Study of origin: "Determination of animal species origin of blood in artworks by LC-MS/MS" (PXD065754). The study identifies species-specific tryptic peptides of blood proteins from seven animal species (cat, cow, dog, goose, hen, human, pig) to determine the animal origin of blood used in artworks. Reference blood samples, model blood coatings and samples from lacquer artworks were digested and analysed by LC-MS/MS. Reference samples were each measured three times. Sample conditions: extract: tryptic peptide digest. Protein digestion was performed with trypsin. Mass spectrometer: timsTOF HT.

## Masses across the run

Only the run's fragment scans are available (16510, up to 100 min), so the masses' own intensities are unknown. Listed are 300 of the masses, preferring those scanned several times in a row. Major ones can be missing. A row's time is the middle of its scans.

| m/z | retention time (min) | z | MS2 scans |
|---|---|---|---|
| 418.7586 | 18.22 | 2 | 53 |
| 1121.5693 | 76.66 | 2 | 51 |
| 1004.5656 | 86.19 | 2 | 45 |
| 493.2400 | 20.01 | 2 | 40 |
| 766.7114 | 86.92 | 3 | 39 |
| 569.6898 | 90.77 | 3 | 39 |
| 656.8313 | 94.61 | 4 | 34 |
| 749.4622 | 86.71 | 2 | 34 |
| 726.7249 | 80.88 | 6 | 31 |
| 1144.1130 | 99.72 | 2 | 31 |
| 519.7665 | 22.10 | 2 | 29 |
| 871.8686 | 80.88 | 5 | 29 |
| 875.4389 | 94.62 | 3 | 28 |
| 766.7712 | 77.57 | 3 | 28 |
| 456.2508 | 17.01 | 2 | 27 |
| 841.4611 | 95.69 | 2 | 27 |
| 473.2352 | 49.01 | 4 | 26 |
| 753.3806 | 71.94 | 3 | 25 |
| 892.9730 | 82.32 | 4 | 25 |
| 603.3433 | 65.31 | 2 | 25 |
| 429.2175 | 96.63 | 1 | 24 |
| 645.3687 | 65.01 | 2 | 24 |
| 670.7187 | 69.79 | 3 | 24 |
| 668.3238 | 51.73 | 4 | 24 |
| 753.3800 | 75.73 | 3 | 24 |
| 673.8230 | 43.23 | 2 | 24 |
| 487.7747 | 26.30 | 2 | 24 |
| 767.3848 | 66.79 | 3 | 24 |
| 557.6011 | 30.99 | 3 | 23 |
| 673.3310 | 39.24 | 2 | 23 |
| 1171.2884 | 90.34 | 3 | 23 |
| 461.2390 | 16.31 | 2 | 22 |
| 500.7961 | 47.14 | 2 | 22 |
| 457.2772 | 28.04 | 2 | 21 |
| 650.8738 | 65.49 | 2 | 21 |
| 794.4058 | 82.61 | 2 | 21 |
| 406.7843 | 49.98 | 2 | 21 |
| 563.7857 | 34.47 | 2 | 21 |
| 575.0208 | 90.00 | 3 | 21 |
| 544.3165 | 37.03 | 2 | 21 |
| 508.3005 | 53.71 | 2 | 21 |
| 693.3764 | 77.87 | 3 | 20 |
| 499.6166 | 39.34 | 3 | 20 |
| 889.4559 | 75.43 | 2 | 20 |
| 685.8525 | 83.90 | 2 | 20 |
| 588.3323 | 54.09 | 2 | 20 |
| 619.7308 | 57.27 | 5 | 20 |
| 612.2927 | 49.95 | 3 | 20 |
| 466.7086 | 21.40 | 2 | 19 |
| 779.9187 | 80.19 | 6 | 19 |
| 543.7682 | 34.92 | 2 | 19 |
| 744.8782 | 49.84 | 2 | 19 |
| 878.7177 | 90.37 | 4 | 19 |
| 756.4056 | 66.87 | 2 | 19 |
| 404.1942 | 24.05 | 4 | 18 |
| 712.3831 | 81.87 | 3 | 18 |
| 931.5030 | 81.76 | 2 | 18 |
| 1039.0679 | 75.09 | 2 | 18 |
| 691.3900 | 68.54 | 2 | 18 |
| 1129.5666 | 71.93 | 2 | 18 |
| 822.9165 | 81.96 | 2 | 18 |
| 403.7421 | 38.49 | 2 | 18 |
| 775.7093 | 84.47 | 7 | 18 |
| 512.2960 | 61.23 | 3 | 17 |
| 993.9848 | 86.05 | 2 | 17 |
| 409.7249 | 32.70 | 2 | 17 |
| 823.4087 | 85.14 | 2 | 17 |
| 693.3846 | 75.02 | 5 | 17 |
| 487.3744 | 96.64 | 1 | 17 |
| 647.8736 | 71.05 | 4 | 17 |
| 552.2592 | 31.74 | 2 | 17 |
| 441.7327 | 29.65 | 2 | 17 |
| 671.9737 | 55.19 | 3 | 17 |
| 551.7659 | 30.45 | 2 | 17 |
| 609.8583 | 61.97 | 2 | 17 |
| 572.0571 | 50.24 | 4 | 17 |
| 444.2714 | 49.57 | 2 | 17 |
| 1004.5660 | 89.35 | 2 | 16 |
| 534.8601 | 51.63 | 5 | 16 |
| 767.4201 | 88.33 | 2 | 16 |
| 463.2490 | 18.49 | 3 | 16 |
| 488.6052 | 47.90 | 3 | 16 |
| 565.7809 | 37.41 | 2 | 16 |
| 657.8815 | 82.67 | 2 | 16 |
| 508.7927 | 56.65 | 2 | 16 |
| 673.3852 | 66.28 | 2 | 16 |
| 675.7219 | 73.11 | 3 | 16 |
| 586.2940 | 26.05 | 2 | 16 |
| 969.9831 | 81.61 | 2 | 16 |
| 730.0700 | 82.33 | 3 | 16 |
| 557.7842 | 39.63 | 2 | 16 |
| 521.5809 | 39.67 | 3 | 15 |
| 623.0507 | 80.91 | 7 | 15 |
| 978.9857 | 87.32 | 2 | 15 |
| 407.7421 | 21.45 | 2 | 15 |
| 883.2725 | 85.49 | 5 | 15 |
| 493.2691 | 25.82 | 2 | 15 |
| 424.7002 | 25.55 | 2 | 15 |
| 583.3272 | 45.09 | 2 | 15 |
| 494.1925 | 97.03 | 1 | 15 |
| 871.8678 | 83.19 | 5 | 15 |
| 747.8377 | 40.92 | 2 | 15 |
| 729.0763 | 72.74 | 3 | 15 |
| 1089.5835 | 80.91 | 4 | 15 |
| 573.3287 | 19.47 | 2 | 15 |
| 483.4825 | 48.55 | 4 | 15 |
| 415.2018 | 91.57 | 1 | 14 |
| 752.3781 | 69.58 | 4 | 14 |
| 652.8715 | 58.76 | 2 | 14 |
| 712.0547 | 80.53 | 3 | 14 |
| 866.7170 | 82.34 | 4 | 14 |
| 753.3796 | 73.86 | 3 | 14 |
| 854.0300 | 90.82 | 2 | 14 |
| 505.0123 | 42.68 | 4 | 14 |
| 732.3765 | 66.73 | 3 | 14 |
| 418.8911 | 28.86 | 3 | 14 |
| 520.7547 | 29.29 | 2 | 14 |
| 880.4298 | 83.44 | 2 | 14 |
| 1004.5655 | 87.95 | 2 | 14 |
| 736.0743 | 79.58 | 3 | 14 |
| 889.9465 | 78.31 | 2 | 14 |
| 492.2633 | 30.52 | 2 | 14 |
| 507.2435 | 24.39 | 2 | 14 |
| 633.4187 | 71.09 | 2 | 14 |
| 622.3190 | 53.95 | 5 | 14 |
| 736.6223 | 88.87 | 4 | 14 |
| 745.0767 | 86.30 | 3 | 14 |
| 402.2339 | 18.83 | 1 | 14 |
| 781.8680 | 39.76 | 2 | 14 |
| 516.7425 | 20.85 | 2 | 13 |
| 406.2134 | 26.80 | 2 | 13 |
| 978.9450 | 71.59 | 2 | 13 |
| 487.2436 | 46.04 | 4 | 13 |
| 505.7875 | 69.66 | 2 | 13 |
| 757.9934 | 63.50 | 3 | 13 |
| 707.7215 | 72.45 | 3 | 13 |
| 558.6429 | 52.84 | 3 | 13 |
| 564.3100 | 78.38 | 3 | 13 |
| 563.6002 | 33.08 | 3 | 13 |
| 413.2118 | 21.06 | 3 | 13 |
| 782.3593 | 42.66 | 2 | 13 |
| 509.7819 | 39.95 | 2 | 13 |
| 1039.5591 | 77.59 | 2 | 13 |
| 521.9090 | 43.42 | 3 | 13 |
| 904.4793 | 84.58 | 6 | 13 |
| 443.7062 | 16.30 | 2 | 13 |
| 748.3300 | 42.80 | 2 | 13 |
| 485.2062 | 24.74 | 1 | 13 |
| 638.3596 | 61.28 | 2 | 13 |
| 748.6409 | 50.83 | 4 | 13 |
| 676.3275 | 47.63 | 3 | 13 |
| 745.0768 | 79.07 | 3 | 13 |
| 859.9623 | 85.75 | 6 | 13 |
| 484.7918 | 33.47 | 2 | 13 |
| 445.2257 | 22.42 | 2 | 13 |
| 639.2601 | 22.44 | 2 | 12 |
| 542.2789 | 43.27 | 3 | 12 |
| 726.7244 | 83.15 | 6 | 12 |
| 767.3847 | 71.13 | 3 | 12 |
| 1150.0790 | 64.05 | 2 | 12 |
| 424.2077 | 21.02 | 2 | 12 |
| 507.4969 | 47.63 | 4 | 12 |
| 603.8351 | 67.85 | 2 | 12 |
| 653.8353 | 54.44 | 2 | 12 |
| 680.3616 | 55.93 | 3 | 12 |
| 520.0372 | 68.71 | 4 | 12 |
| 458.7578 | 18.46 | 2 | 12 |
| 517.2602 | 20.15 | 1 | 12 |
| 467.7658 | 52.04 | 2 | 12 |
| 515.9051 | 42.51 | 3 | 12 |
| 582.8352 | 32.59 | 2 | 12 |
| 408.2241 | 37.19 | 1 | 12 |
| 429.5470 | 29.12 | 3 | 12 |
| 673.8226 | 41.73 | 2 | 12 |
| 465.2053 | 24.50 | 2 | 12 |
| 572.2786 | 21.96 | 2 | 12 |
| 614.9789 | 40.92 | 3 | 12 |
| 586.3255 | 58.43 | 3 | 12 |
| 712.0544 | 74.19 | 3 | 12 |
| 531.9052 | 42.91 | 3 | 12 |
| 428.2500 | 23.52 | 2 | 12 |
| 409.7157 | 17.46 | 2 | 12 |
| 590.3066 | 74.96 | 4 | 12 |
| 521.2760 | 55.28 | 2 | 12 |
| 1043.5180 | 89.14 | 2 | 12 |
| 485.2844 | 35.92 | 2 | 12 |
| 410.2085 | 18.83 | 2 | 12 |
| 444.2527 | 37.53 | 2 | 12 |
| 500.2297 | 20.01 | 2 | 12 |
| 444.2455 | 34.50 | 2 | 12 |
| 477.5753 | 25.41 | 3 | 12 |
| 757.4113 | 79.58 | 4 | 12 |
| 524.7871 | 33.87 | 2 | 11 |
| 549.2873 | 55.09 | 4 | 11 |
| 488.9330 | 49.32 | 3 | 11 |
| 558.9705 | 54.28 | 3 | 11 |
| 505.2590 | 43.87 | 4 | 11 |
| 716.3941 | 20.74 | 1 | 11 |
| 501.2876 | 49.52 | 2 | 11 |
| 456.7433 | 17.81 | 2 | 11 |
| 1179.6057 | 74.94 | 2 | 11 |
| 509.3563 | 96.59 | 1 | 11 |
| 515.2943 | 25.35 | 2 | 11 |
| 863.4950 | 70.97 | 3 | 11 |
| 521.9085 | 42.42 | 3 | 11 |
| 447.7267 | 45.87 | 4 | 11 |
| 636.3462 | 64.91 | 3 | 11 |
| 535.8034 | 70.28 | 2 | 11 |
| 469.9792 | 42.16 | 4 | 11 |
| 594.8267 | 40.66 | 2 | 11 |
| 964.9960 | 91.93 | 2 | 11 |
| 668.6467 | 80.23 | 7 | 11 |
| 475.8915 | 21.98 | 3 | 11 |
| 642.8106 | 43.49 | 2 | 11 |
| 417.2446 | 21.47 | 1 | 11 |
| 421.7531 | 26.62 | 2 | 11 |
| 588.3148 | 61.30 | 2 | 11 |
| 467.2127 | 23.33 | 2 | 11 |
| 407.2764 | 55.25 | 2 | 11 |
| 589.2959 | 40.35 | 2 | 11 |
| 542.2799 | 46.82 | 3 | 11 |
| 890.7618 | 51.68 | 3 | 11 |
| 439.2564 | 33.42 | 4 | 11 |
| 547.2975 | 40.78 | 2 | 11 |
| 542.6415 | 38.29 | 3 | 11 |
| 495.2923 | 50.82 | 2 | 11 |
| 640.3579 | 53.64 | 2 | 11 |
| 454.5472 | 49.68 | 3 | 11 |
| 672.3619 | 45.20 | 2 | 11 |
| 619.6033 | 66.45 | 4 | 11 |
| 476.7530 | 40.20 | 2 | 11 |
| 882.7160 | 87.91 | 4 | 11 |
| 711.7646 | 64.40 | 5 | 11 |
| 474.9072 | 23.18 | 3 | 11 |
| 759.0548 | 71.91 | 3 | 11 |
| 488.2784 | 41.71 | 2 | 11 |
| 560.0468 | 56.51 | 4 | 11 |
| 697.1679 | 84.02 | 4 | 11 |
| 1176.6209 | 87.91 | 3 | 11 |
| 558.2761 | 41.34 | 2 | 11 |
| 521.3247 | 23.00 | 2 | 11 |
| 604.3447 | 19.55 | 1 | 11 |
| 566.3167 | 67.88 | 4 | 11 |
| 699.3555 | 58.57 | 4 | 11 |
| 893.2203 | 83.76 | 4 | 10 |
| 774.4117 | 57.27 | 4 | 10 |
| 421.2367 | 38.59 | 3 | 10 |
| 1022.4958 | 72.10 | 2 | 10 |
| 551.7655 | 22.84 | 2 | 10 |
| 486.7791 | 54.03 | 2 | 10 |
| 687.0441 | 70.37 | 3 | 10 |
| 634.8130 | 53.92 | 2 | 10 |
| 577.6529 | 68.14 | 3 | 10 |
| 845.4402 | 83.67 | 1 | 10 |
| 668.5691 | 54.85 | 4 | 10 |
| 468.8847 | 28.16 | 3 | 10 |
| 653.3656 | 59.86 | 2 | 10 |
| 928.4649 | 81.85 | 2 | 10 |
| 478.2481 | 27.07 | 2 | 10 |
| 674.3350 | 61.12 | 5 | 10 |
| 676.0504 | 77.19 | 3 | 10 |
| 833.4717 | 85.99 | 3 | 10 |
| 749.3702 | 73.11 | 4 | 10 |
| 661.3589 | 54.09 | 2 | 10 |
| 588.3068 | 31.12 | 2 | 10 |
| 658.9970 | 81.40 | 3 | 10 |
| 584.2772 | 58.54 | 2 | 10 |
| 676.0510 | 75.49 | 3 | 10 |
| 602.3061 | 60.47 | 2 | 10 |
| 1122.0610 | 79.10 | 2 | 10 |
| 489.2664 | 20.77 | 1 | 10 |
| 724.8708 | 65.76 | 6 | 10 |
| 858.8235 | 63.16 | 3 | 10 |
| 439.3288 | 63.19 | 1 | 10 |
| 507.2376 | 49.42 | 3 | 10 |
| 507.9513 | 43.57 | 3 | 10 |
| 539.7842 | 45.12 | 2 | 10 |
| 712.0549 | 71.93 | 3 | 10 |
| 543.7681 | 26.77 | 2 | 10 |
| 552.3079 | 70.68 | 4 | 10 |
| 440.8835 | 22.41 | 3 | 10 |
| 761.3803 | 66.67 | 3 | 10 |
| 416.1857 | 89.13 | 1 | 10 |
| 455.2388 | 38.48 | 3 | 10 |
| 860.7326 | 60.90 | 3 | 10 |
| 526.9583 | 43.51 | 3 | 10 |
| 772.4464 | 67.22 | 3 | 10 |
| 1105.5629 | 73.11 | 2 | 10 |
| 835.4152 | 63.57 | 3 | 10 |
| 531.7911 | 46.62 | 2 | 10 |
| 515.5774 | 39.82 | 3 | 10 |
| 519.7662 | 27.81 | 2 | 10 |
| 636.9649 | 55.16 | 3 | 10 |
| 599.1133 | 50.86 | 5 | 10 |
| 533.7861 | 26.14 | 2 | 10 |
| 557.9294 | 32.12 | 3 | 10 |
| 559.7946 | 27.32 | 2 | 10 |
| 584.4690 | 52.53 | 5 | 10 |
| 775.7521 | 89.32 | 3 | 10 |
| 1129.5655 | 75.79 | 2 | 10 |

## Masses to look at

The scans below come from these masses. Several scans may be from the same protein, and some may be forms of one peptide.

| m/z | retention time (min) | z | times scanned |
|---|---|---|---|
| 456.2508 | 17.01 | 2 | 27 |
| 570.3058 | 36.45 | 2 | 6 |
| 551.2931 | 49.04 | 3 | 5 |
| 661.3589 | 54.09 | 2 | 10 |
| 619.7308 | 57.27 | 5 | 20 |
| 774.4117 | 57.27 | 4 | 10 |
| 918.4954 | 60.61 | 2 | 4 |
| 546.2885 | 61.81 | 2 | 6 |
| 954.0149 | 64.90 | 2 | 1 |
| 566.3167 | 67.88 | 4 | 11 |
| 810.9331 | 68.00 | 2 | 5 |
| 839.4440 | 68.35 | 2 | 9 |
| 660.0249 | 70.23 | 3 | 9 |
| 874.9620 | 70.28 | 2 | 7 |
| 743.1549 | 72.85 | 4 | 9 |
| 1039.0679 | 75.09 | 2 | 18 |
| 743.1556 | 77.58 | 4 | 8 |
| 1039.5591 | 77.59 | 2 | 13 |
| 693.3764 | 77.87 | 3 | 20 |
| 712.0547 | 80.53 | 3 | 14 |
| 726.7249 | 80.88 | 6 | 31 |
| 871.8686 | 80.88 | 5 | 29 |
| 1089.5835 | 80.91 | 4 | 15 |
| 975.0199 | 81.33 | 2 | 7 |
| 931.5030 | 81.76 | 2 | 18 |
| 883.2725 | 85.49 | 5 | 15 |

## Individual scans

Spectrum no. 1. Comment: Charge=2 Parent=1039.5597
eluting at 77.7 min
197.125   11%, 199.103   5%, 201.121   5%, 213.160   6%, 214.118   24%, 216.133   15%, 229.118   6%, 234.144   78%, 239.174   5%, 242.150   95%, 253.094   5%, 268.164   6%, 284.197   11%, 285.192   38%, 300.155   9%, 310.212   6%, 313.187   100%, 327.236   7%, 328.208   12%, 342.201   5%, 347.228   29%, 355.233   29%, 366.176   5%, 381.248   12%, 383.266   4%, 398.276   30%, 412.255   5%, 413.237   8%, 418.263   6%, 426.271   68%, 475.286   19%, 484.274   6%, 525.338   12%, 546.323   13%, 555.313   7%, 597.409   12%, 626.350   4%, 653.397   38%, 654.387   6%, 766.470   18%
Annotation: internal-LS 201.121, internal-LV 213.160, internal-AAA 214.118, y2-H2O 216.133, internal-VE 229.118, y2 234.144, b3 242.150, internal-N(+0.98)H 253.094, internal-ALV 284.197, a4 285.192, internal-VEA 300.155, b4 313.187, internal-LVE 342.201, y3 347.228, internal-AALV 355.233, internal-N(+0.98)HI 366.176, a5 398.276, internal-ALVE 413.237, y4 418.263, b5 426.271, y5 475.286, b6 525.338, y6 546.323, b7 654.387
Top hit: VAAALVEAVN(+0.98)HIDDIAGALSK (probable)
Protein: Hemoglobin subunit alpha-A (HBA2, C7EJZ1) (or a close relative)

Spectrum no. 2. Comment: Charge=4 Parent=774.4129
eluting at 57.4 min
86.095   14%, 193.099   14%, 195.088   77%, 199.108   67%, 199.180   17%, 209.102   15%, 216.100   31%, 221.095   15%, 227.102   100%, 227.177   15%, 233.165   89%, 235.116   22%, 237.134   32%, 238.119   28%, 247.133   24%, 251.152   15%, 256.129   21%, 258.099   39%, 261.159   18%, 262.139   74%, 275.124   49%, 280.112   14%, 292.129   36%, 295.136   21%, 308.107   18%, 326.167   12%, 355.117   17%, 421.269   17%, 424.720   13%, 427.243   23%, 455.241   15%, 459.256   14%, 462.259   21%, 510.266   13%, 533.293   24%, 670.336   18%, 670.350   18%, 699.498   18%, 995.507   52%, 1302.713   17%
Annotation: Imm-L/I 86.095, a2 233.165, internal-PSA-H2O 238.119, internal-PSA 256.129, b2 261.159, y2 262.139, internal-GHC(+57.02) 355.117, a4 427.243, b4 455.241, y4 462.259, y5 533.293, y6 670.350, y9 995.507
Top hit: FLGHC(+57.02)FLVVVAIHHPSALTPEVHASLDK (probable)
Protein: Hemoglobin subunit alpha-A (HBA2, C7EJZ1) (or a close relative)

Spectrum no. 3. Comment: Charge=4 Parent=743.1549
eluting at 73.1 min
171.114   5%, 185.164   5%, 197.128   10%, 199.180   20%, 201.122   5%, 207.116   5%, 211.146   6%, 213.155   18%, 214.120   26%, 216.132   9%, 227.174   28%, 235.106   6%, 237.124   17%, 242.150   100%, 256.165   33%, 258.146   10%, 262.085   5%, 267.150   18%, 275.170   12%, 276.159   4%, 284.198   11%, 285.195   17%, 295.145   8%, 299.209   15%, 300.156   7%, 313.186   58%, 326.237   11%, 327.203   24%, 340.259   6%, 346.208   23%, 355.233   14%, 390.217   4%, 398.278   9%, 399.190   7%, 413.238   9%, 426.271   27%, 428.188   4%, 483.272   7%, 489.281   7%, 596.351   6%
Against scan 1, this peptide measures about 891.49 Da heavier. Recurring here: scan 1's b3, b4 and b5.
Annotation: b2 171.114, internal-LS 201.122, internal-VN 214.120, internal-SK 216.132, b3 242.150, internal-AAL 256.165, y2-NH3 258.146, y2 275.170, internal-ALV 284.198, a4 285.195, internal-VEA 300.156, b4 313.186, internal-AAAL 327.203, y3 346.208, internal-AALV 355.233, a5 398.278, internal-ALVE 413.238, b5 426.271, y4 483.272, y5 596.351
Top hit: VAAALVEAVNHIDDIAGALSKLSDLHAQK (probable)
Protein: Hemoglobin subunit alpha-A (HBA2, C7EJZ1) (or a close relative)

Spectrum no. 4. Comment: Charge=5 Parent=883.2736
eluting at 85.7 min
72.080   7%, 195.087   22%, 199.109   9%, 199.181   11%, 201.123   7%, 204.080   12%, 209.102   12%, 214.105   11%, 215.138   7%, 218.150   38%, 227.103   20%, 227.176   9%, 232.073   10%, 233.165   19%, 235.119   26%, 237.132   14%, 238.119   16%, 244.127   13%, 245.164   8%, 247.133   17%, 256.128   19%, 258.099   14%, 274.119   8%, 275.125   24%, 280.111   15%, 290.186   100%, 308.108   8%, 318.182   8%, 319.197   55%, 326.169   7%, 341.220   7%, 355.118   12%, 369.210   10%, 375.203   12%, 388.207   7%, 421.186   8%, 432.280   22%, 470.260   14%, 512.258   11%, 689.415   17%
Annotation: Imm-V 72.080, internal-GH 195.087, internal-TP 199.109, y2-NH3 201.123, internal-C(+57.02)A-CO 204.080, internal-HA 209.102, internal-LT 215.138, y2 218.150, internal-PE 227.103, internal-C(+57.02)A 232.073, internal-HP 235.119, internal-VH 237.132, internal-PSA-H2O 238.119, internal-DK 244.127, internal-PSA 256.128, internal-HH 275.125, internal-C(+57.02)F-CO 280.111, a2 290.186, internal-C(+57.02)F 308.108, b2 318.182, y3 319.197, internal-PEV 326.169, internal-GHC(+57.02) 355.118, internal-PSAL 369.210, b3 375.203, internal-IHH 388.207, y4 432.280, internal-PSALT 470.260, b4 512.258, y7 689.415
Top hit: (+57.02)-FLGHC(+57.02)FLVVVAIHHPSALTPEVHASLDKFLC(+57.02)AVGTVLTAK (uncertain)
Protein: Hemoglobin subunit alpha-A (HBA2, C7EJZ1) (or a close relative), if the peptide is right

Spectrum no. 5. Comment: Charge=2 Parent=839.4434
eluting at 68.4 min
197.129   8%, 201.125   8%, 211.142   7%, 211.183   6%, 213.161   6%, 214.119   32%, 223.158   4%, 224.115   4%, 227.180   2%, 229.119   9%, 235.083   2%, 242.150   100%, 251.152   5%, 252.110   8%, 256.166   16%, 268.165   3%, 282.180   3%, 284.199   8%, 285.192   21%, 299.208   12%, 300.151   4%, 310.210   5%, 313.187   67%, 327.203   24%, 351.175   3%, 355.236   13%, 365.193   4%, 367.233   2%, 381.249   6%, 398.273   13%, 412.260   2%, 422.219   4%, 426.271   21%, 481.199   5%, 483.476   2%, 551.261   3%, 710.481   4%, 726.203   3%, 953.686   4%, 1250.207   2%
Annotation: nothing assigned
Top hit: unassigned

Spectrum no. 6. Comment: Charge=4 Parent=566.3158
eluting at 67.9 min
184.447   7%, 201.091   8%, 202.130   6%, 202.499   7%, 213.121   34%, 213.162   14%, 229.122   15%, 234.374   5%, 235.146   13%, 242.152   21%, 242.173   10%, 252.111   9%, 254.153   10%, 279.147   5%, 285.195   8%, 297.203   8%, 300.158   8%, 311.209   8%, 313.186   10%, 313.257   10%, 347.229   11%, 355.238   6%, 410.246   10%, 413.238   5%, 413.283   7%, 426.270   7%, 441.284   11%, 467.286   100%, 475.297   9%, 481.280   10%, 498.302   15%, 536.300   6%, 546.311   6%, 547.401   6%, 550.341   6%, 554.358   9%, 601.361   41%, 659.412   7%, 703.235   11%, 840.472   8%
Annotation: b2 285.195, y3 347.229, b4-NH3 410.246, b5-NH3 481.280, b5 498.302, y7 659.412
Top hit: (+57.02)-KVAAALVEAVNHIDDIAGALSK (outside chance)
Protein: Hemoglobin subunit alpha-A (HBA2, C7EJZ1) (or a close relative), if the peptide is right

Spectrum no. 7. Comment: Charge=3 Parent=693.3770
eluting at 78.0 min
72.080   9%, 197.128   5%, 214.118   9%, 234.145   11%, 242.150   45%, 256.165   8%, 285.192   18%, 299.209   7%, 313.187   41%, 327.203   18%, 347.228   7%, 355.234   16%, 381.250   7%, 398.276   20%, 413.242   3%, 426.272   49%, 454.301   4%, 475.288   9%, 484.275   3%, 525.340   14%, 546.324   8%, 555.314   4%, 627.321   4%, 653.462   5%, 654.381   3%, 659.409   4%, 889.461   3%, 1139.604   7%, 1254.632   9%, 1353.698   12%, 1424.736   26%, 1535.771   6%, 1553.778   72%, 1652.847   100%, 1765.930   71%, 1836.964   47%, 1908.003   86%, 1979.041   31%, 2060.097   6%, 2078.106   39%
Same neutral mass as scan 1, in a different charge state and at about the same time. Shared peaks include that scan's b4, b5, b6, b7, y2, y3, y5 and y6.
Annotation: Imm-V 72.080, internal-AAA 214.118, y2 234.145, b3 242.150, internal-AAL 256.165, a4 285.192, b4 313.187, internal-AAAL 327.203, y3 347.228, internal-AALV 355.234, a5 398.276, internal-ALVE 413.242, b5 426.272, y5 475.288, b6 525.340, y6 546.324, b7 654.381, y7 659.409, y9 889.461, y11 1139.604, y12 1254.632, y13 1353.698, y14 1424.736, y15-H2O 1535.771, y15 1553.778, y16 1652.847, y17 1765.930, y18 1836.964, y19 1908.003, y20 1979.041, p 2078.106
Top hit: VAAALVEAVN(+0.98)HIDDIAGALSK (secure)
Protein: Hemoglobin subunit alpha-A (HBA2, C7EJZ1) (or a close relative)

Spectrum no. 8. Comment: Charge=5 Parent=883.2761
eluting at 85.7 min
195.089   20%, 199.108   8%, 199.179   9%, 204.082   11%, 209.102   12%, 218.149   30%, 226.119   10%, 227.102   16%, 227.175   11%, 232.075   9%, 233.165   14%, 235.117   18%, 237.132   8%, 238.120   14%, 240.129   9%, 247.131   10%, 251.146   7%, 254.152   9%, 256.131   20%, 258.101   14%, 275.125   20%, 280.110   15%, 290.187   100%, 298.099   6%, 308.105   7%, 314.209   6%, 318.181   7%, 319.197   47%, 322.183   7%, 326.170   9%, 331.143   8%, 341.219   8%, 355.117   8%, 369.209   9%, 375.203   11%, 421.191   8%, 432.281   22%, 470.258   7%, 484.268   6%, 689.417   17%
Annotation: y2 218.149, internal-PSA-H2O 238.120, internal-PSA 256.131, a2 290.187, internal-TVL 314.209, b2 318.181, y3 319.197, internal-PEV 326.170, internal-C(+57.02)AV 331.143, internal-GHC(+57.02) 355.117, b3 375.203, internal-C(+57.02)FL 421.191, y4 432.281, internal-PSALT 470.258, y7 689.417
Top hit: (+57.02)-FLGHC(+57.02)FLVVVAIHHPSALTPEVHASLDKFLC(+57.02)AVGTVLTAK (outside chance)
Protein: Hemoglobin subunit alpha-A (HBA2, C7EJZ1) (or a close relative), if the peptide is right

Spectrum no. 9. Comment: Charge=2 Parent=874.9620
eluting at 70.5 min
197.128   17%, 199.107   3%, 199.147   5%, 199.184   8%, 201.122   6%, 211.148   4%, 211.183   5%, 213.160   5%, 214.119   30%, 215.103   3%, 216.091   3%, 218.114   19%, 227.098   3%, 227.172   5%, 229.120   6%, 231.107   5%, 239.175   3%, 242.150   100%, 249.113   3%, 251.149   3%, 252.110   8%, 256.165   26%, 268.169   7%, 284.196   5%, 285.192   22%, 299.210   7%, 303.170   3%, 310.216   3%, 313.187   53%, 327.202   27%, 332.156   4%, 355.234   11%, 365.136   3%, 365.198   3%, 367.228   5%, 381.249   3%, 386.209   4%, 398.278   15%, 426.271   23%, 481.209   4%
Annotation: nothing assigned
Top hit: unknown

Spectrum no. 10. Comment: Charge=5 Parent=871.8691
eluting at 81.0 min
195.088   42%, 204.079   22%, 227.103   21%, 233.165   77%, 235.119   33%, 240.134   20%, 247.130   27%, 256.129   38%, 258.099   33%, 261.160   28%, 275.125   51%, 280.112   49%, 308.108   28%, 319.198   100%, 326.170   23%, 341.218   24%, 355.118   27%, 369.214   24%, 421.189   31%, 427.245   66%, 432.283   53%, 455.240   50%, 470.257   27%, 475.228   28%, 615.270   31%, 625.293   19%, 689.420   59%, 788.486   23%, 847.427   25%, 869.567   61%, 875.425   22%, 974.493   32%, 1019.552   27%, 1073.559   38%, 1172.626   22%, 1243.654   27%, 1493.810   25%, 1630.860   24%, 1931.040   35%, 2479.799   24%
Against scan 2, the neutral mass is about 1260.69 Da heavier. Shared peaks include that scan's b2 and b4. Shifted by that mass: scan 2's y6 to 1931.040 (y18 here).
Annotation: internal-GH 195.088, internal-PE 227.103, a2 233.165, internal-HP 235.119, internal-HH-CO 247.130, internal-PSA 256.129, b2 261.160, internal-HH 275.125, internal-C(+57.02)F-CO 280.112, internal-C(+57.02)F 308.108, y3 319.198, internal-PEV 326.170, internal-GHC(+57.02) 355.118, internal-PSAL 369.214, internal-C(+57.02)FL 421.189, a4 427.245, y4 432.283, b4 455.240, internal-PSALT 470.257, b5 615.270, y7 689.420, y8 788.486, a7 847.427, b7 875.425, b8 974.493, y10 1019.552, b9 1073.559, b10 1172.626, b11 1243.654, b13 1493.810, b14 1630.860, y18 1931.040
Top hit: FLGHC(+57.02)FLVVVAIHHPSALTPEVHASLDKFLC(+57.02)AVGTVLTAK (probable)
Protein: Hemoglobin subunit alpha-A (HBA2, C7EJZ1) (or a close relative)

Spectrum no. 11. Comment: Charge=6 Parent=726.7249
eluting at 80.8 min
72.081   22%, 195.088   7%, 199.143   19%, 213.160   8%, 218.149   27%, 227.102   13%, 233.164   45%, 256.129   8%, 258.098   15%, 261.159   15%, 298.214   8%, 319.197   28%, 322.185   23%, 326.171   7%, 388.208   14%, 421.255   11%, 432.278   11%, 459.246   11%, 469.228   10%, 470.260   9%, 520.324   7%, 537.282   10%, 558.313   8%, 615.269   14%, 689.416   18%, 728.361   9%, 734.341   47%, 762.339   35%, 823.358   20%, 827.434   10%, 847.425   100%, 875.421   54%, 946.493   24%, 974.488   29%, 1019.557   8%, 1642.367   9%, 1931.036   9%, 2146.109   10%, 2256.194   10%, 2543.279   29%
Same neutral mass as scan 10, at another charge and at about the same time. Recurring here: scan 10's b5, b7, b8, y3, y4, y7, y10 and y18.
Annotation: Imm-V 72.081, internal-GH 195.088, internal-VV 199.143, internal-LV 213.160, y2 218.149, internal-PE 227.102, a2 233.164, internal-PSA 256.129, b2 261.159, internal-VVV 298.214, y3 319.197, internal-AIH 322.185, internal-PEV 326.171, internal-IHH 388.208, y9-H2O^2+ 421.255, y4 432.278, internal-AIHH 459.246, internal-PSALT 470.260, b9^2+ 537.282, y11-NH3^2+ 558.313, b5 615.269, y7 689.416, a6 734.341, b6 762.339, a7 847.425, b7 875.421, a8 946.493, b8 974.488, y10 1019.557, y18 1931.036, y21 2256.194
Top hit: FLGHC(+57.02)FLVVVAIHHPSALTPEVHASLDKFLC(+57.02)AVGTVLTAK (probable)
Protein: Hemoglobin subunit alpha-A (HBA2, C7EJZ1) (or a close relative)

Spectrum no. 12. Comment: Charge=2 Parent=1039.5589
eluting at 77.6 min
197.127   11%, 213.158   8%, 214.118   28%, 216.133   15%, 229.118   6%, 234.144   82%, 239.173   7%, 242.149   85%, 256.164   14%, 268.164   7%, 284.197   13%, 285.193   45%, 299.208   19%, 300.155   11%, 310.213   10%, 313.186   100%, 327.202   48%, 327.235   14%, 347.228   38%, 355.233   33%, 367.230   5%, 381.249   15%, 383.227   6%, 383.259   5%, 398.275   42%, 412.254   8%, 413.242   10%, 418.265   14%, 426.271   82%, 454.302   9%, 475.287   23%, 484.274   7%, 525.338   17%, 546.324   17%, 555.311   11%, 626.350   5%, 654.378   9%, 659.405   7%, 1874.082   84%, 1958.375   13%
Same precursor as scan 1 and at about the same time. The peaks in common include scan 1's b5, b6, b7, y2, y3, y4, y5 and y6.
Annotation: internal-LV 213.158, internal-AAA 214.118, y2-H2O 216.133, internal-VE 229.118, y2 234.144, b3 242.149, internal-AAL 256.164, internal-ALV 284.197, a4 285.193, internal-VEA 300.155, b4 313.186, internal-AAAL 327.202, y3 347.228, internal-AALV 355.233, a5 398.275, internal-ALVE 413.242, y4 418.265, b5 426.271, y5 475.287, b6 525.338, y6 546.324, b7 654.378, y7 659.405
Top hit: VAAALVEAVN(+0.98)HIDDIAGALSK (probable)
Protein: Hemoglobin subunit alpha-A (HBA2, C7EJZ1) (or a close relative)

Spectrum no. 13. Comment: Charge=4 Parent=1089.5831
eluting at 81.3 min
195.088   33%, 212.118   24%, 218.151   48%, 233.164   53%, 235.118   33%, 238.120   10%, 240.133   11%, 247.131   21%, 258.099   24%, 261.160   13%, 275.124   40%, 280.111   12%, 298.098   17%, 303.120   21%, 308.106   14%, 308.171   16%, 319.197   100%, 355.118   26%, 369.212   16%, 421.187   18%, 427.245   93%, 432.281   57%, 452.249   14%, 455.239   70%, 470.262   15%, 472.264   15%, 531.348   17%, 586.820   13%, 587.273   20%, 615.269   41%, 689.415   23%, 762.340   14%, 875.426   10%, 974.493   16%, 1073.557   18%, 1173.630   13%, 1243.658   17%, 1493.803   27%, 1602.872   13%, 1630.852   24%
Same neutral mass as scan 11, in a different charge state. Recurring here: scan 11's b5, b6, b7, b8, y2, y3, y4 and y7.
Annotation: internal-GH 195.088, y2 218.151, a2 233.164, internal-HP 235.118, internal-HH-CO 247.131, b2 261.160, internal-HH 275.124, internal-C(+57.02)F-CO 280.111, internal-HC(+57.02) 298.098, internal-C(+57.02)F 308.106, internal-LGH 308.171, y3 319.197, internal-GHC(+57.02) 355.118, internal-PSAL 369.212, internal-C(+57.02)FL 421.187, a4 427.245, y4 432.281, b4 455.239, internal-PSALT 470.262, y5 531.348, b10^2+ 586.820, a5 587.273, b5 615.269, y7 689.415, b6 762.340, b7 875.426, b8 974.493, b9 1073.557, b11 1243.658, b13 1493.803, a14 1602.872, b14 1630.852
Top hit: FLGHC(+57.02)FLVVVAIHHPSALTPEVHASLDKFLC(+57.02)AVGTVLTAK (probable)
Protein: Hemoglobin subunit alpha-A (HBA2, C7EJZ1) (or a close relative)

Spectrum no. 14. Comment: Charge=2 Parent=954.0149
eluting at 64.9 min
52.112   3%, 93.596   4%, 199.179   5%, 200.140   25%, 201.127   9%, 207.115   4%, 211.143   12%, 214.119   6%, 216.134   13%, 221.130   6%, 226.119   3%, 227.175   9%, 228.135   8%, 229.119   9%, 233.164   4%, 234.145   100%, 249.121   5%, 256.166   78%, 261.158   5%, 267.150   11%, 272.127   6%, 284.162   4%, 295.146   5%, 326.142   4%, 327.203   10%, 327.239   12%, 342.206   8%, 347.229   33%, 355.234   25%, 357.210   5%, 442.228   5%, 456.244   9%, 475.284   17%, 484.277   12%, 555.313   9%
Compared with scan 12, this peptide measures about 171.09 Da lighter. Shared peaks include that scan's y2, y3 and y5.
Annotation: internal-VN 214.119, y2-H2O 216.134, internal-VE 229.119, y2 234.145, b3 256.166, a4 327.239, y3 347.229, b4 355.234, y5 475.284, b5 484.277, b6 555.313
Top hit: AALVEAVNHIDDIAGALSK (probable)
Protein: Hemoglobin subunit alpha-A (HBA2, C7EJZ1) (or a close relative)

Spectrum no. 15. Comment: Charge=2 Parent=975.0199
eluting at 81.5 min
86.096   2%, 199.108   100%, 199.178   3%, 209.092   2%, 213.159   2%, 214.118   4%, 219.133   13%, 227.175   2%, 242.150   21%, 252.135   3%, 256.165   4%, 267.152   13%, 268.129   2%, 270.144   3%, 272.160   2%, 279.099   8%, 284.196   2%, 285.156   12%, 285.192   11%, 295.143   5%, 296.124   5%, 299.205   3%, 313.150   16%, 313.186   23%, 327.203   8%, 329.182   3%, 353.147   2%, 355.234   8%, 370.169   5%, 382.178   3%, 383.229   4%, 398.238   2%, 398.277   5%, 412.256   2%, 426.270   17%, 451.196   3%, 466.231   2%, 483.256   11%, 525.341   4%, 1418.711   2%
Against scan 3, this peptide measures about 1020.57 Da lighter. Recurring here: that scan's b3, b4 and b5.
Annotation: Imm-L/I 86.096, internal-AAA 214.118, y2 219.133, b3 242.150, internal-AAL 256.165, y3-H2O 272.160, internal-ALV 284.196, internal-AVN 285.156, a4 285.192, b4 313.186, internal-AAAL 327.203, y4-H2O 329.182, internal-AALV 355.234, a5 398.277, b5 426.270, b6 525.341, b14 1418.711
Top hit: VAAALVEAVNHIDDIAGALS (probable)
Protein: Hemoglobin subunit alpha-A (HBA2, C7EJZ1) (or a close relative)

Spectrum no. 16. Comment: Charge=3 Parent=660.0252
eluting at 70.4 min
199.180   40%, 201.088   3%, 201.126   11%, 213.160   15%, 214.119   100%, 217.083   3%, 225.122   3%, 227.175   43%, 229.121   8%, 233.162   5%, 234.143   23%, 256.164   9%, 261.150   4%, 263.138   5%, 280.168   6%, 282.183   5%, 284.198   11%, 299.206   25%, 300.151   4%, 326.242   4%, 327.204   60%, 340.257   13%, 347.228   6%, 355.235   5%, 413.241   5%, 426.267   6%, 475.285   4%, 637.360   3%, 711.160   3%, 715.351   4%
Relative to scan 14, this peptide measures about 71.04 Da heavier. The peaks in common include scan 14's y2, y3 and y5. Shifted by that mass: that scan's b3 to 327.204 (b4 here), b4 to 426.267 (b5 here).
Annotation: internal-EA 201.088, y4-NH3^2+ 201.126, internal-LV 213.160, b3 214.119, y2 234.143, internal-AAL 256.164, internal-ALV 284.198, a4 299.206, b4 327.204, y3 347.228, internal-AALV 355.235, internal-ALVE 413.241, b5 426.267, y5 475.285
Top hit: AAALVEAVNHIDDIAGALSK (probable)
Protein: Hemoglobin subunit alpha-A (HBA2, C7EJZ1) (or a close relative)

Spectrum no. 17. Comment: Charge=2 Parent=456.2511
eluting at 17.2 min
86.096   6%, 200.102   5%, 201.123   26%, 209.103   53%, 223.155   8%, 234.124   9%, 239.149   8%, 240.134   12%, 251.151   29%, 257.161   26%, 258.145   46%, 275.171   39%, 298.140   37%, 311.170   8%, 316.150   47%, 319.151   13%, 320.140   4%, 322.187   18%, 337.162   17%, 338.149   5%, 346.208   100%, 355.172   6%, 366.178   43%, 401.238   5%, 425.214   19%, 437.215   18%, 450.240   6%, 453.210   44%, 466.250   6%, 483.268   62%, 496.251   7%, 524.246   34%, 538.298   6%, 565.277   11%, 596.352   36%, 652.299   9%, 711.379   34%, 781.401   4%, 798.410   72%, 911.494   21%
Against scan 3, the neutral mass is about 2058.10 Da lighter. Shared peaks include scan 3's y2, y3, y4 and y5.
Annotation: Imm-L/I 86.096, internal-AQ 200.102, b2 201.123, internal-HA 209.103, internal-LH-CO 223.155, internal-LH 251.151, y2-H2O 257.161, y2-NH3 258.145, y2 275.171, b3-H2O 298.140, b3 316.150, internal-LHA 322.187, internal-HAQ 337.162, y3 346.208, internal-DLH 366.178, internal-DLHA 437.215, internal-SDLH 453.210, y4 483.268, y5 596.352, y6 711.379, y7 798.410, p 911.494
Top hit: LSDLHAQK (secure)
Protein: Hemoglobin subunit alpha-A (HBA2, C7EJZ1) (or a close relative)

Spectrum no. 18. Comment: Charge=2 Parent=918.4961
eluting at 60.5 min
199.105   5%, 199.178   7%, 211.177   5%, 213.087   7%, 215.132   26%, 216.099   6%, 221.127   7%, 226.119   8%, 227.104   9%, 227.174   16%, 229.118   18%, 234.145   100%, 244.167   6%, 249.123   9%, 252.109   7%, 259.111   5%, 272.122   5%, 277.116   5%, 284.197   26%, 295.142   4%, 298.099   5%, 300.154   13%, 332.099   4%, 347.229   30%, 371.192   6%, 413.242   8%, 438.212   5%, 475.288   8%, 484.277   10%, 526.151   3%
Compared with scan 14, this peptide measures about 71.04 Da lighter. Recurring here: that scan's y2, y3 and y5. Moved by the same mass: that scan's b4 to 284.197 (b3 here), b5 to 413.242 (b4 here), b6 to 484.277 (b5 here).
Annotation: internal-VE 229.118, y2 234.145, internal-NH 252.109, b3 284.197, internal-VEA 300.154, y3 347.229, b4 413.242, y5 475.288, b5 484.277
Top hit: ALVEAVNHIDDIAGALSK (probable)
Protein: Hemoglobin subunit alpha-A (HBA2, C7EJZ1) (or a close relative)

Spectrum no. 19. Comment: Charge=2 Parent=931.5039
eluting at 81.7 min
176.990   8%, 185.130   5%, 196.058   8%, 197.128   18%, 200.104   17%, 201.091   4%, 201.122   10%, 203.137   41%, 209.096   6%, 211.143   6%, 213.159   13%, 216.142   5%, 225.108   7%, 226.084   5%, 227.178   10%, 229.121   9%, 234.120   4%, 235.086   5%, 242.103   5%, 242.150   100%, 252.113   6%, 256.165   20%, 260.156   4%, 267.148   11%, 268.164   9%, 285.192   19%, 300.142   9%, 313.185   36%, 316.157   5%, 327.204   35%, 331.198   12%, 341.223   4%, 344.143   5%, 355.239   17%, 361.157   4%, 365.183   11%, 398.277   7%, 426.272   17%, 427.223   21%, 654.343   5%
Relative to scan 15, the neutral mass is about 87.03 Da lighter. Recurring here: that scan's b3, b4 and b5.
Annotation: internal-AGA 200.104, y2 203.137, b3 242.150, internal-AAL 256.165, y3 260.156, a4 285.192, b4 313.185, y4 331.198, internal-IDD 344.143, a5 398.277, b5 426.272
Top hit: VAAALVEAVNHIDDIAGAL (uncertain)
Protein: Hemoglobin subunit alpha-A (HBA2, C7EJZ1) (or a close relative), if the peptide is right

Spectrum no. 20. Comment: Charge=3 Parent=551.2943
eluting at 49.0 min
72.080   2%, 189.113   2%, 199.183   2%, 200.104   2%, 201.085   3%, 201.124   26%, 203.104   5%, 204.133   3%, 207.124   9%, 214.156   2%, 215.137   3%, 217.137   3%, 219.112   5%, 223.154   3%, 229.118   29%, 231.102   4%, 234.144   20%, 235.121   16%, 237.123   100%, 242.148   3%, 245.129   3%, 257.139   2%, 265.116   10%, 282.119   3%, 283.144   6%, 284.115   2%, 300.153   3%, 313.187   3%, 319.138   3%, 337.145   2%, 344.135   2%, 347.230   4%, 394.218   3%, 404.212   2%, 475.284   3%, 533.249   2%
Against scan 18, this peptide measures about 184.12 Da lighter. Recurring here: scan 18's y2, y3 and y5. Shifted by that mass: that scan's b5 to 300.153 (b3 here).
Annotation: Imm-V 72.080, internal-AGA 200.104, a2 201.124, b2 229.118, y2 234.144, internal-IAG 242.148, b3 300.153, internal-IAGA 313.187, y3 347.230, y5 475.284
Top hit: VEAVNHIDDIAGALSK (favoured)
Protein: Hemoglobin subunit alpha-A (HBA2, C7EJZ1) (or a close relative), if the peptide is right

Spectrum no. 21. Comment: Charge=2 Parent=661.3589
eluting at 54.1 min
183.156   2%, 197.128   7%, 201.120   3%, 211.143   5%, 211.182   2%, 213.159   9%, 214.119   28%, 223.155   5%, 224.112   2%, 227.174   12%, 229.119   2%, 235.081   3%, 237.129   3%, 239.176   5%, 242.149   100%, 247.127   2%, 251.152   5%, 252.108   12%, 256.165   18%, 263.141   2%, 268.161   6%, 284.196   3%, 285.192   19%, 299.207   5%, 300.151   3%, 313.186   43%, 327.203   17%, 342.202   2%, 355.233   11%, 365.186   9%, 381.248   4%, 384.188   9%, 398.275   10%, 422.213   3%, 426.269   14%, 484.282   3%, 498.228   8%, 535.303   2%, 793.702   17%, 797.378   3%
Against scan 15, the neutral mass is about 627.32 Da lighter. The peaks in common include that scan's b3, b4 and b5.
Annotation: internal-LV 213.159, internal-VN 214.119, internal-HI-CO 223.155, internal-NH-CO 224.112, y2-H2O 229.119, b3 242.149, y2 247.127, internal-HI 251.152, internal-NH 252.108, internal-AAL 256.165, internal-ALV 284.196, a4 285.192, b4 313.186, internal-AAAL 327.203, internal-LVE 342.202, internal-AALV 355.233, y3 384.188, a5 398.275, internal-AVNH 422.213, b5 426.269, y4 498.228, y7 797.378
Top hit: VAAALVEAVNHID (secure)
Protein: Hemoglobin subunit alpha-A (HBA2, C7EJZ1) (or a close relative)

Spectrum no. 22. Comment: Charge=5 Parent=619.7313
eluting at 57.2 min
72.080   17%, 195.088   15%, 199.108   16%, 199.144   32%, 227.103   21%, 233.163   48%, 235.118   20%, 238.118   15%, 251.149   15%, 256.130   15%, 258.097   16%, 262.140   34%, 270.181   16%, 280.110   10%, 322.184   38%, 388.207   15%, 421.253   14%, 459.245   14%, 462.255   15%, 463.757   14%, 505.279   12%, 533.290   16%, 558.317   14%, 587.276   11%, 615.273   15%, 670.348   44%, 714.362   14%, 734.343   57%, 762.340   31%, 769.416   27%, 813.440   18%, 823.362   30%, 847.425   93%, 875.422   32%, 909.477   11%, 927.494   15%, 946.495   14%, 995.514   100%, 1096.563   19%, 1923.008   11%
The same neutral mass as scan 2, in a different charge state and at about the same time. Recurring here: that scan's y2, y4, y5, y6 and y9.
Annotation: Imm-V 72.080, internal-GH 195.088, internal-TP 199.108, internal-VV 199.144, internal-PE 227.103, a2 233.163, internal-HP 235.118, internal-PSA-H2O 238.118, internal-IH 251.149, internal-PSA 256.130, y2 262.140, internal-VVA 270.181, internal-AIH 322.184, internal-IHH 388.207, internal-VAIH 421.253, internal-AIHH 459.245, y4 462.255, y5 533.290, a5 587.276, b5 615.273, y6 670.348, a6 734.343, b6 762.340, y7 769.416, a7 847.425, b7 875.422, y9 995.514, y10 1096.563, y18 1923.008
Top hit: FLGHC(+57.02)FLVVVAIHHPSALTPEVHASLDK (probable)
Protein: Hemoglobin subunit alpha-A (HBA2, C7EJZ1) (or a close relative)

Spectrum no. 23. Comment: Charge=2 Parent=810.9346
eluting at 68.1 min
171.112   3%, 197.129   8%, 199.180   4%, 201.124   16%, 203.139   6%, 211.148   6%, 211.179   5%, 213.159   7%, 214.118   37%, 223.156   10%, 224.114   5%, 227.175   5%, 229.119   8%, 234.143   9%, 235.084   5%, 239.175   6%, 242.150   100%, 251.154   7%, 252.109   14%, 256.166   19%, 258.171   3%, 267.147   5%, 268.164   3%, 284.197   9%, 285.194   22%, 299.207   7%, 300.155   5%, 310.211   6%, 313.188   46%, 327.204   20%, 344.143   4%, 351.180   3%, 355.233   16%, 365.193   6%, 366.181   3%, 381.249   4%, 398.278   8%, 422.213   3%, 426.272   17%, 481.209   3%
Annotation: nothing assigned
Top hit: unidentified

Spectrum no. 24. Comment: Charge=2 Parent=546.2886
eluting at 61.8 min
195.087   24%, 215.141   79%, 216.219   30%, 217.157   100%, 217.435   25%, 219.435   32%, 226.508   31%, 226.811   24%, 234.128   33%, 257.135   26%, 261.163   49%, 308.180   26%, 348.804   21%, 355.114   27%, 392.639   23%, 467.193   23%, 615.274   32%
Annotation: y2 217.157, b2 261.163, b5 615.274
Top hit: FLGHC(+57.02)FLVV (uncertain)
Protein: Hemoglobin subunit alpha-A (HBA2, C7EJZ1) (or a close relative), if the peptide is right

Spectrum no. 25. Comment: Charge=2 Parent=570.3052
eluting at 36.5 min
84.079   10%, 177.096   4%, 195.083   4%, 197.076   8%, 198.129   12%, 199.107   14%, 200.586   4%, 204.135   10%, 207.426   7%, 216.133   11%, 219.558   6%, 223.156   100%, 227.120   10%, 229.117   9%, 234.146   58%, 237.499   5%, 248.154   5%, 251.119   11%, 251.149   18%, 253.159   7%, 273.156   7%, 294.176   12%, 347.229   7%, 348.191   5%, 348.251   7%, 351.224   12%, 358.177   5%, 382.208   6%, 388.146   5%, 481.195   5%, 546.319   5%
Against scan 12, this peptide measures about 938.51 Da lighter. Shared peaks include that scan's y2, y3 and y6.
Annotation: Imm-K-NH3 84.079, y2-H2O 216.133, a2 223.156, internal-ID 229.117, y2 234.146, b2 251.149, y3 347.229, b4 481.195, y6 546.319
Top hit: HIDDIAGALSK (secure)
Protein: Hemoglobin subunit alpha-A (HBA2, C7EJZ1) (or a close relative)

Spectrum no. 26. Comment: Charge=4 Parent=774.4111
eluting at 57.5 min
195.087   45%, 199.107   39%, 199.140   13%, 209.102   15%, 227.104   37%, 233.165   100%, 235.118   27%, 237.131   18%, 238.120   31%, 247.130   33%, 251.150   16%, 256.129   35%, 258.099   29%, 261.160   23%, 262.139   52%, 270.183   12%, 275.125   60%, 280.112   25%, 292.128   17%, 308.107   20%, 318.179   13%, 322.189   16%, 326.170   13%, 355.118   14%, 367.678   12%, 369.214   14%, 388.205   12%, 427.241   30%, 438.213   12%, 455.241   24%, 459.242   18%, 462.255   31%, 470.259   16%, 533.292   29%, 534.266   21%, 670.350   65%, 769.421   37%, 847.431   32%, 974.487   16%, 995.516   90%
The same neutral mass as scan 22, in a different charge state and at about the same time. Shared peaks include that scan's y2, y4, y5, y6, y7 and y9.
Annotation: internal-GH 195.087, internal-TP 199.107, internal-HA 209.102, internal-PE 227.104, a2 233.165, internal-HP 235.118, internal-PSA-H2O 238.120, internal-HH-CO 247.130, internal-IH 251.150, internal-PSA 256.129, b2 261.160, y2 262.139, internal-VVA 270.183, internal-HH 275.125, internal-C(+57.02)F-CO 280.112, internal-C(+57.02)F 308.107, b3 318.179, internal-AIH 322.189, internal-PEV 326.170, internal-GHC(+57.02) 355.118, internal-PSAL 369.214, a4 427.241, b7^2+ 438.213, b4 455.241, internal-AIHH 459.242, y4 462.255, internal-PSALT 470.259, y5 533.292, internal-PEVHA 534.266, y6 670.350, y7 769.421, b8 974.487, y9 995.516
Top hit: FLGHC(+57.02)FLVVVAIHHPSALTPEVHASLDK (probable)
Protein: Hemoglobin subunit alpha-A (HBA2, C7EJZ1) (or a close relative)

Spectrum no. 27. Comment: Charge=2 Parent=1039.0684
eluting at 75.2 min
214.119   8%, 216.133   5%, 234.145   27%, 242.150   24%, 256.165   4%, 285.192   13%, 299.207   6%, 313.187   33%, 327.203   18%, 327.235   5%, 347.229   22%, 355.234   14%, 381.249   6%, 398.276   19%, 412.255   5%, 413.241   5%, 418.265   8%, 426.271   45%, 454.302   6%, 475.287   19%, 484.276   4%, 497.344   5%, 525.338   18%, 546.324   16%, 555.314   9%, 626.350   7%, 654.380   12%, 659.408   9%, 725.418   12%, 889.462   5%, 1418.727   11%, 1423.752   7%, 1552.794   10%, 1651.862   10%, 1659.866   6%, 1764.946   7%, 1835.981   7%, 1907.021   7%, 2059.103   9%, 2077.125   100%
Relative to scan 12, the neutral mass is about 0.98 Da lighter. Recurring here: that scan's b6, b7, y2, y3, y4, y5, y6 and y7.
Annotation: internal-VN 214.119, y2-H2O 216.133, y2 234.145, b3 242.150, internal-AAL 256.165, a4 285.192, b4 313.187, internal-AAAL 327.203, y3 347.229, internal-AALV 355.234, a5 398.276, internal-ALVE 413.241, y4 418.265, b5 426.271, y5 475.287, a6 497.344, b6 525.338, y6 546.324, b7 654.380, y7 659.408, b8 725.418, y9 889.462, b14 1418.727, y14 1423.752, y15 1552.794, y16 1651.862, b17 1659.866, y17 1764.946, y18 1835.981, y19 1907.021, p 2077.125
Top hit: VAAALVEAVNHIDDIAGALSK (secure)
Protein: Hemoglobin subunit alpha-A (HBA2, C7EJZ1) (or a close relative)

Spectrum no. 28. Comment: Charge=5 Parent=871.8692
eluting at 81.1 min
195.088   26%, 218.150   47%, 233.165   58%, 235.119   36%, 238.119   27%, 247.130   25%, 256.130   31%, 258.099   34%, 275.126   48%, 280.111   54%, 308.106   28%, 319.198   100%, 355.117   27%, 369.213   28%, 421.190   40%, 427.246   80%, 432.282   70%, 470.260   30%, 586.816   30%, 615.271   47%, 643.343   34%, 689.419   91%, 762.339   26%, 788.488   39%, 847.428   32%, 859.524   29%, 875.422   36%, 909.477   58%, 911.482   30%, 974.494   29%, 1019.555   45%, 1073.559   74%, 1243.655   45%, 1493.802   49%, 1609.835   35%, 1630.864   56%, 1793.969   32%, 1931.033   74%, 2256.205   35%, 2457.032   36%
Same precursor as scan 10 and at about the same time. Shared peaks include that scan's b13, b14, y3, y4, y7, y8, y10 and y18.
Annotation: internal-GH 195.088, y2 218.150, a2 233.165, internal-HP 235.119, internal-PSA-H2O 238.119, internal-HH-CO 247.130, internal-PSA 256.130, internal-HH 275.126, internal-C(+57.02)F-CO 280.111, internal-C(+57.02)F 308.106, y3 319.198, internal-GHC(+57.02) 355.117, internal-PSAL 369.213, internal-C(+57.02)FL 421.190, y4 432.282, internal-PSALT 470.260, b10^2+ 586.816, b5 615.271, y7 689.419, b6 762.339, y8 788.488, a7 847.428, y9 859.524, b7 875.422, b8 974.494, y10 1019.555, b9 1073.559, b11 1243.655, b13 1493.802, b14 1630.864, y17 1793.969, y18 1931.033, y21 2256.205
Top hit: FLGHC(+57.02)FLVVVAIHHPSALTPEVHASLDKFLC(+57.02)AVGTVLTAK (probable)
Protein: Hemoglobin subunit alpha-A (HBA2, C7EJZ1) (or a close relative)

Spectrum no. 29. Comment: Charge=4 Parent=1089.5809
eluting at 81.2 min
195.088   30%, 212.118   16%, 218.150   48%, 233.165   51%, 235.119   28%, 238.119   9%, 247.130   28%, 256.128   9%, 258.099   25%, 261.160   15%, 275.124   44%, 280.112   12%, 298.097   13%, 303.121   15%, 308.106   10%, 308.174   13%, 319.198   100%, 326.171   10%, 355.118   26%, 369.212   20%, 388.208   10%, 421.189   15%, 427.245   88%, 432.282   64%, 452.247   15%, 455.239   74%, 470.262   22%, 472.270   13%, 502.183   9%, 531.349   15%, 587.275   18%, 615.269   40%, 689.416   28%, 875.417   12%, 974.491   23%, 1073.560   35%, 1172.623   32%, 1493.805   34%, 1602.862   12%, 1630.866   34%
The same precursor as scan 13 and at about the same time. The peaks in common include scan 13's b9, b13, b14, y2, y3, y4, y5 and y7.
Annotation: internal-GH 195.088, y2 218.150, a2 233.165, internal-HP 235.119, internal-PSA-H2O 238.119, internal-HH-CO 247.130, internal-PSA 256.128, b2 261.160, internal-HH 275.124, internal-C(+57.02)F-CO 280.112, internal-HC(+57.02) 298.097, internal-C(+57.02)F 308.106, internal-LGH 308.174, y3 319.198, internal-PEV 326.171, internal-GHC(+57.02) 355.118, internal-PSAL 369.212, internal-IHH 388.208, internal-C(+57.02)FL 421.189, a4 427.245, y4 432.282, b4 455.239, internal-PSALT 470.262, internal-GHC(+57.02)F 502.183, y5 531.349, a5 587.275, b5 615.269, y7 689.416, b7 875.417, b8 974.491, b9 1073.560, b10 1172.623, b13 1493.805, a14 1602.862, b14 1630.866
Top hit: FLGHC(+57.02)FLVVVAIHHPSALTPEVHASLDKFLC(+57.02)AVGTVLTAK (probable)
Protein: Hemoglobin subunit alpha-A (HBA2, C7EJZ1) (or a close relative)

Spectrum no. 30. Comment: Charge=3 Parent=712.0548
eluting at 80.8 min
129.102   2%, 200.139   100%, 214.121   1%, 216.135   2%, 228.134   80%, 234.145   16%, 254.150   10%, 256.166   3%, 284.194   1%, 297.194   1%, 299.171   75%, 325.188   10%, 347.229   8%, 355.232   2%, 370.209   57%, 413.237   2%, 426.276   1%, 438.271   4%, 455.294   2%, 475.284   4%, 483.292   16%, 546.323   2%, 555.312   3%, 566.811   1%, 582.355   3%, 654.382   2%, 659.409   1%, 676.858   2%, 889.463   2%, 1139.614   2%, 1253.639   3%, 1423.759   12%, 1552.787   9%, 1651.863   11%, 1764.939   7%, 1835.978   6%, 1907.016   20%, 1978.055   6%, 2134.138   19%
Relative to scan 27, the neutral mass is about 57.02 Da heavier. The peaks in common include scan 27's y7, y9, y14, y15, y16, y17, y18 and y19. Moved by the same mass: that scan's b3 to 299.171, b4 to 370.209, b5 to 483.292, b6 to 582.355.
Annotation: a1 129.102, a2 200.139, internal-VN 214.121, y2-H2O 216.135, b2 228.134, y2 234.145, internal-AAL 256.166, internal-ALV 284.194, b3 299.171, y3 347.229, internal-AALV 355.232, b4 370.209, internal-ALVE 413.237, a5 455.294, y5 475.284, b5 483.292, y6 546.323, b11^2+ 566.811, b6 582.355, y7 659.409, y13^2+ 676.858, y9 889.463, y11 1139.614, y12 1253.639, y14 1423.759, y15 1552.787, y16 1651.863, y17 1764.939, y18 1835.978, y19 1907.016, y20 1978.055, p 2134.138
Top hit: (+57.02)-VAAALVEAVNHIDDIAGALSK (probable)
Protein: Hemoglobin subunit alpha-A (HBA2, C7EJZ1) (or a close relative)

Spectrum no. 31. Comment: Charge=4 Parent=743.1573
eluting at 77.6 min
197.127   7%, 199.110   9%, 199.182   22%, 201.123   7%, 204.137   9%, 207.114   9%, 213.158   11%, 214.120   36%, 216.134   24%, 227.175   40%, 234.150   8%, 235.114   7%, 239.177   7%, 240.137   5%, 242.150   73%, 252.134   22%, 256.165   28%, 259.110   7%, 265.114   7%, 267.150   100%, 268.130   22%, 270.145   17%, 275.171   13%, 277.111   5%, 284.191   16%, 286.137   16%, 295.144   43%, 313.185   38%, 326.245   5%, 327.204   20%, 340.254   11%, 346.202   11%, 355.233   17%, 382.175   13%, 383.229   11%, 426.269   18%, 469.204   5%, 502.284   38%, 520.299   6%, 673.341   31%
Same precursor as scan 3, but 5 min later. The peaks in common include that scan's b3, b4, b5, y2 and y3.
Annotation: b3 242.150, internal-AAL 256.165, y2 275.171, b4 313.185, internal-AAAL 327.204, y3 346.202, internal-AALV 355.233, b5 426.269, y9^2+ 520.299
Top hit: VAAALVEAVNHIDDIAGALSKLSDLHAQK (uncertain)
Protein: Hemoglobin subunit alpha-A (HBA2, C7EJZ1) (or a close relative), if the peptide is right

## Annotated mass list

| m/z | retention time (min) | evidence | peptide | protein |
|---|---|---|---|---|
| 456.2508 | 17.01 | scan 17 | LSDLHAQK | HBA2 (or a close relative) |
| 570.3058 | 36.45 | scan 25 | HIDDIAGALSK | HBA2 (or a close relative) |
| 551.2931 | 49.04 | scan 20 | VEAVNHIDDIAGALSK (uncertain) | HBA2 (or a close relative), if the peptide is right |
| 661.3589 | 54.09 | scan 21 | VAAALVEAVNHID | HBA2 (or a close relative) |
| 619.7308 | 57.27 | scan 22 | FLGHC(+57.02)FLVVVAIHHPSALTPEVHASLDK | HBA2 (or a close relative) |
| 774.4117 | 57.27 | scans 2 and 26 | FLGHC(+57.02)FLVVVAIHHPSALTPEVHASLDK | HBA2 (or a close relative) |
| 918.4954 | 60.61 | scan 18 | ALVEAVNHIDDIAGALSK | HBA2 (or a close relative) |
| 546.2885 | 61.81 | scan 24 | FLGHC(+57.02)FLVV (only a guess) | HBA2 (or a close relative), if the peptide is right |
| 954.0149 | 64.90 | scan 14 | AALVEAVNHIDDIAGALSK | HBA2 (or a close relative) |
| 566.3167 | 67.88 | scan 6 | (+57.02)-KVAAALVEAVNHIDDIAGALSK (only a guess) | HBA2 (or a close relative), if the peptide is right |
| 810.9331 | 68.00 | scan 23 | unknown | - |
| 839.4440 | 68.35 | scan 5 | unknown | - |
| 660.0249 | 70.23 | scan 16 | AAALVEAVNHIDDIAGALSK | HBA2 (or a close relative) |
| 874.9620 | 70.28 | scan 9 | unknown | - |
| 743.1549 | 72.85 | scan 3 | VAAALVEAVNHIDDIAGALSKLSDLHAQK | HBA2 (or a close relative) |
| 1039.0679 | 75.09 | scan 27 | VAAALVEAVNHIDDIAGALSK | HBA2 (or a close relative) |
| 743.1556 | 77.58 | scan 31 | VAAALVEAVNHIDDIAGALSKLSDLHAQK (uncertain) | HBA2 (or a close relative), if the peptide is right |
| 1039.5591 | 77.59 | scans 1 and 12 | VAAALVEAVN(+0.98)HIDDIAGALSK | HBA2 (or a close relative) |
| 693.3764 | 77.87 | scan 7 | VAAALVEAVN(+0.98)HIDDIAGALSK | HBA2 (or a close relative) |
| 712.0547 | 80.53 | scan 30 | (+57.02)-VAAALVEAVNHIDDIAGALSK | HBA2 (or a close relative) |
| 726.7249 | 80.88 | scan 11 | FLGHC(+57.02)FLVVVAIHHPSALTPEVHASLDKFLC(+57.02)AVGTVLTAK | HBA2 (or a close relative) |
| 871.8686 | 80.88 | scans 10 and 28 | FLGHC(+57.02)FLVVVAIHHPSALTPEVHASLDKFLC(+57.02)AVGTVLTAK | HBA2 (or a close relative) |
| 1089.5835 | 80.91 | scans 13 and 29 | FLGHC(+57.02)FLVVVAIHHPSALTPEVHASLDKFLC(+57.02)AVGTVLTAK | HBA2 (or a close relative) |
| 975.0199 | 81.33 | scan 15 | VAAALVEAVNHIDDIAGALS | HBA2 (or a close relative) |
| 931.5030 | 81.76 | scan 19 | VAAALVEAVNHIDDIAGAL (uncertain) | HBA2 (or a close relative), if the peptide is right |
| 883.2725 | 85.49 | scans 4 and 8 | (+57.02)-FLGHC(+57.02)FLVVVAIHHPSALTPEVHASLDKFLC(+57.02)AVGTVLTAK (only a guess) | HBA2 (or a close relative), if the peptide is right |

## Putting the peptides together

- Scans 1, 2, 3, 7, 10, 11, 12, 13, 14, 15, 16, 17, 18, 21, 22, 25, 26, 27, 28, 29 and 30: 11 peptides of Hemoglobin subunit alpha-A (HBA2, C7EJZ1). These scans cover residues 63-91 and 101-140 of its 142 residues. Scans 4, 6, 8, 19, 20, 24 and 31 may belong here too.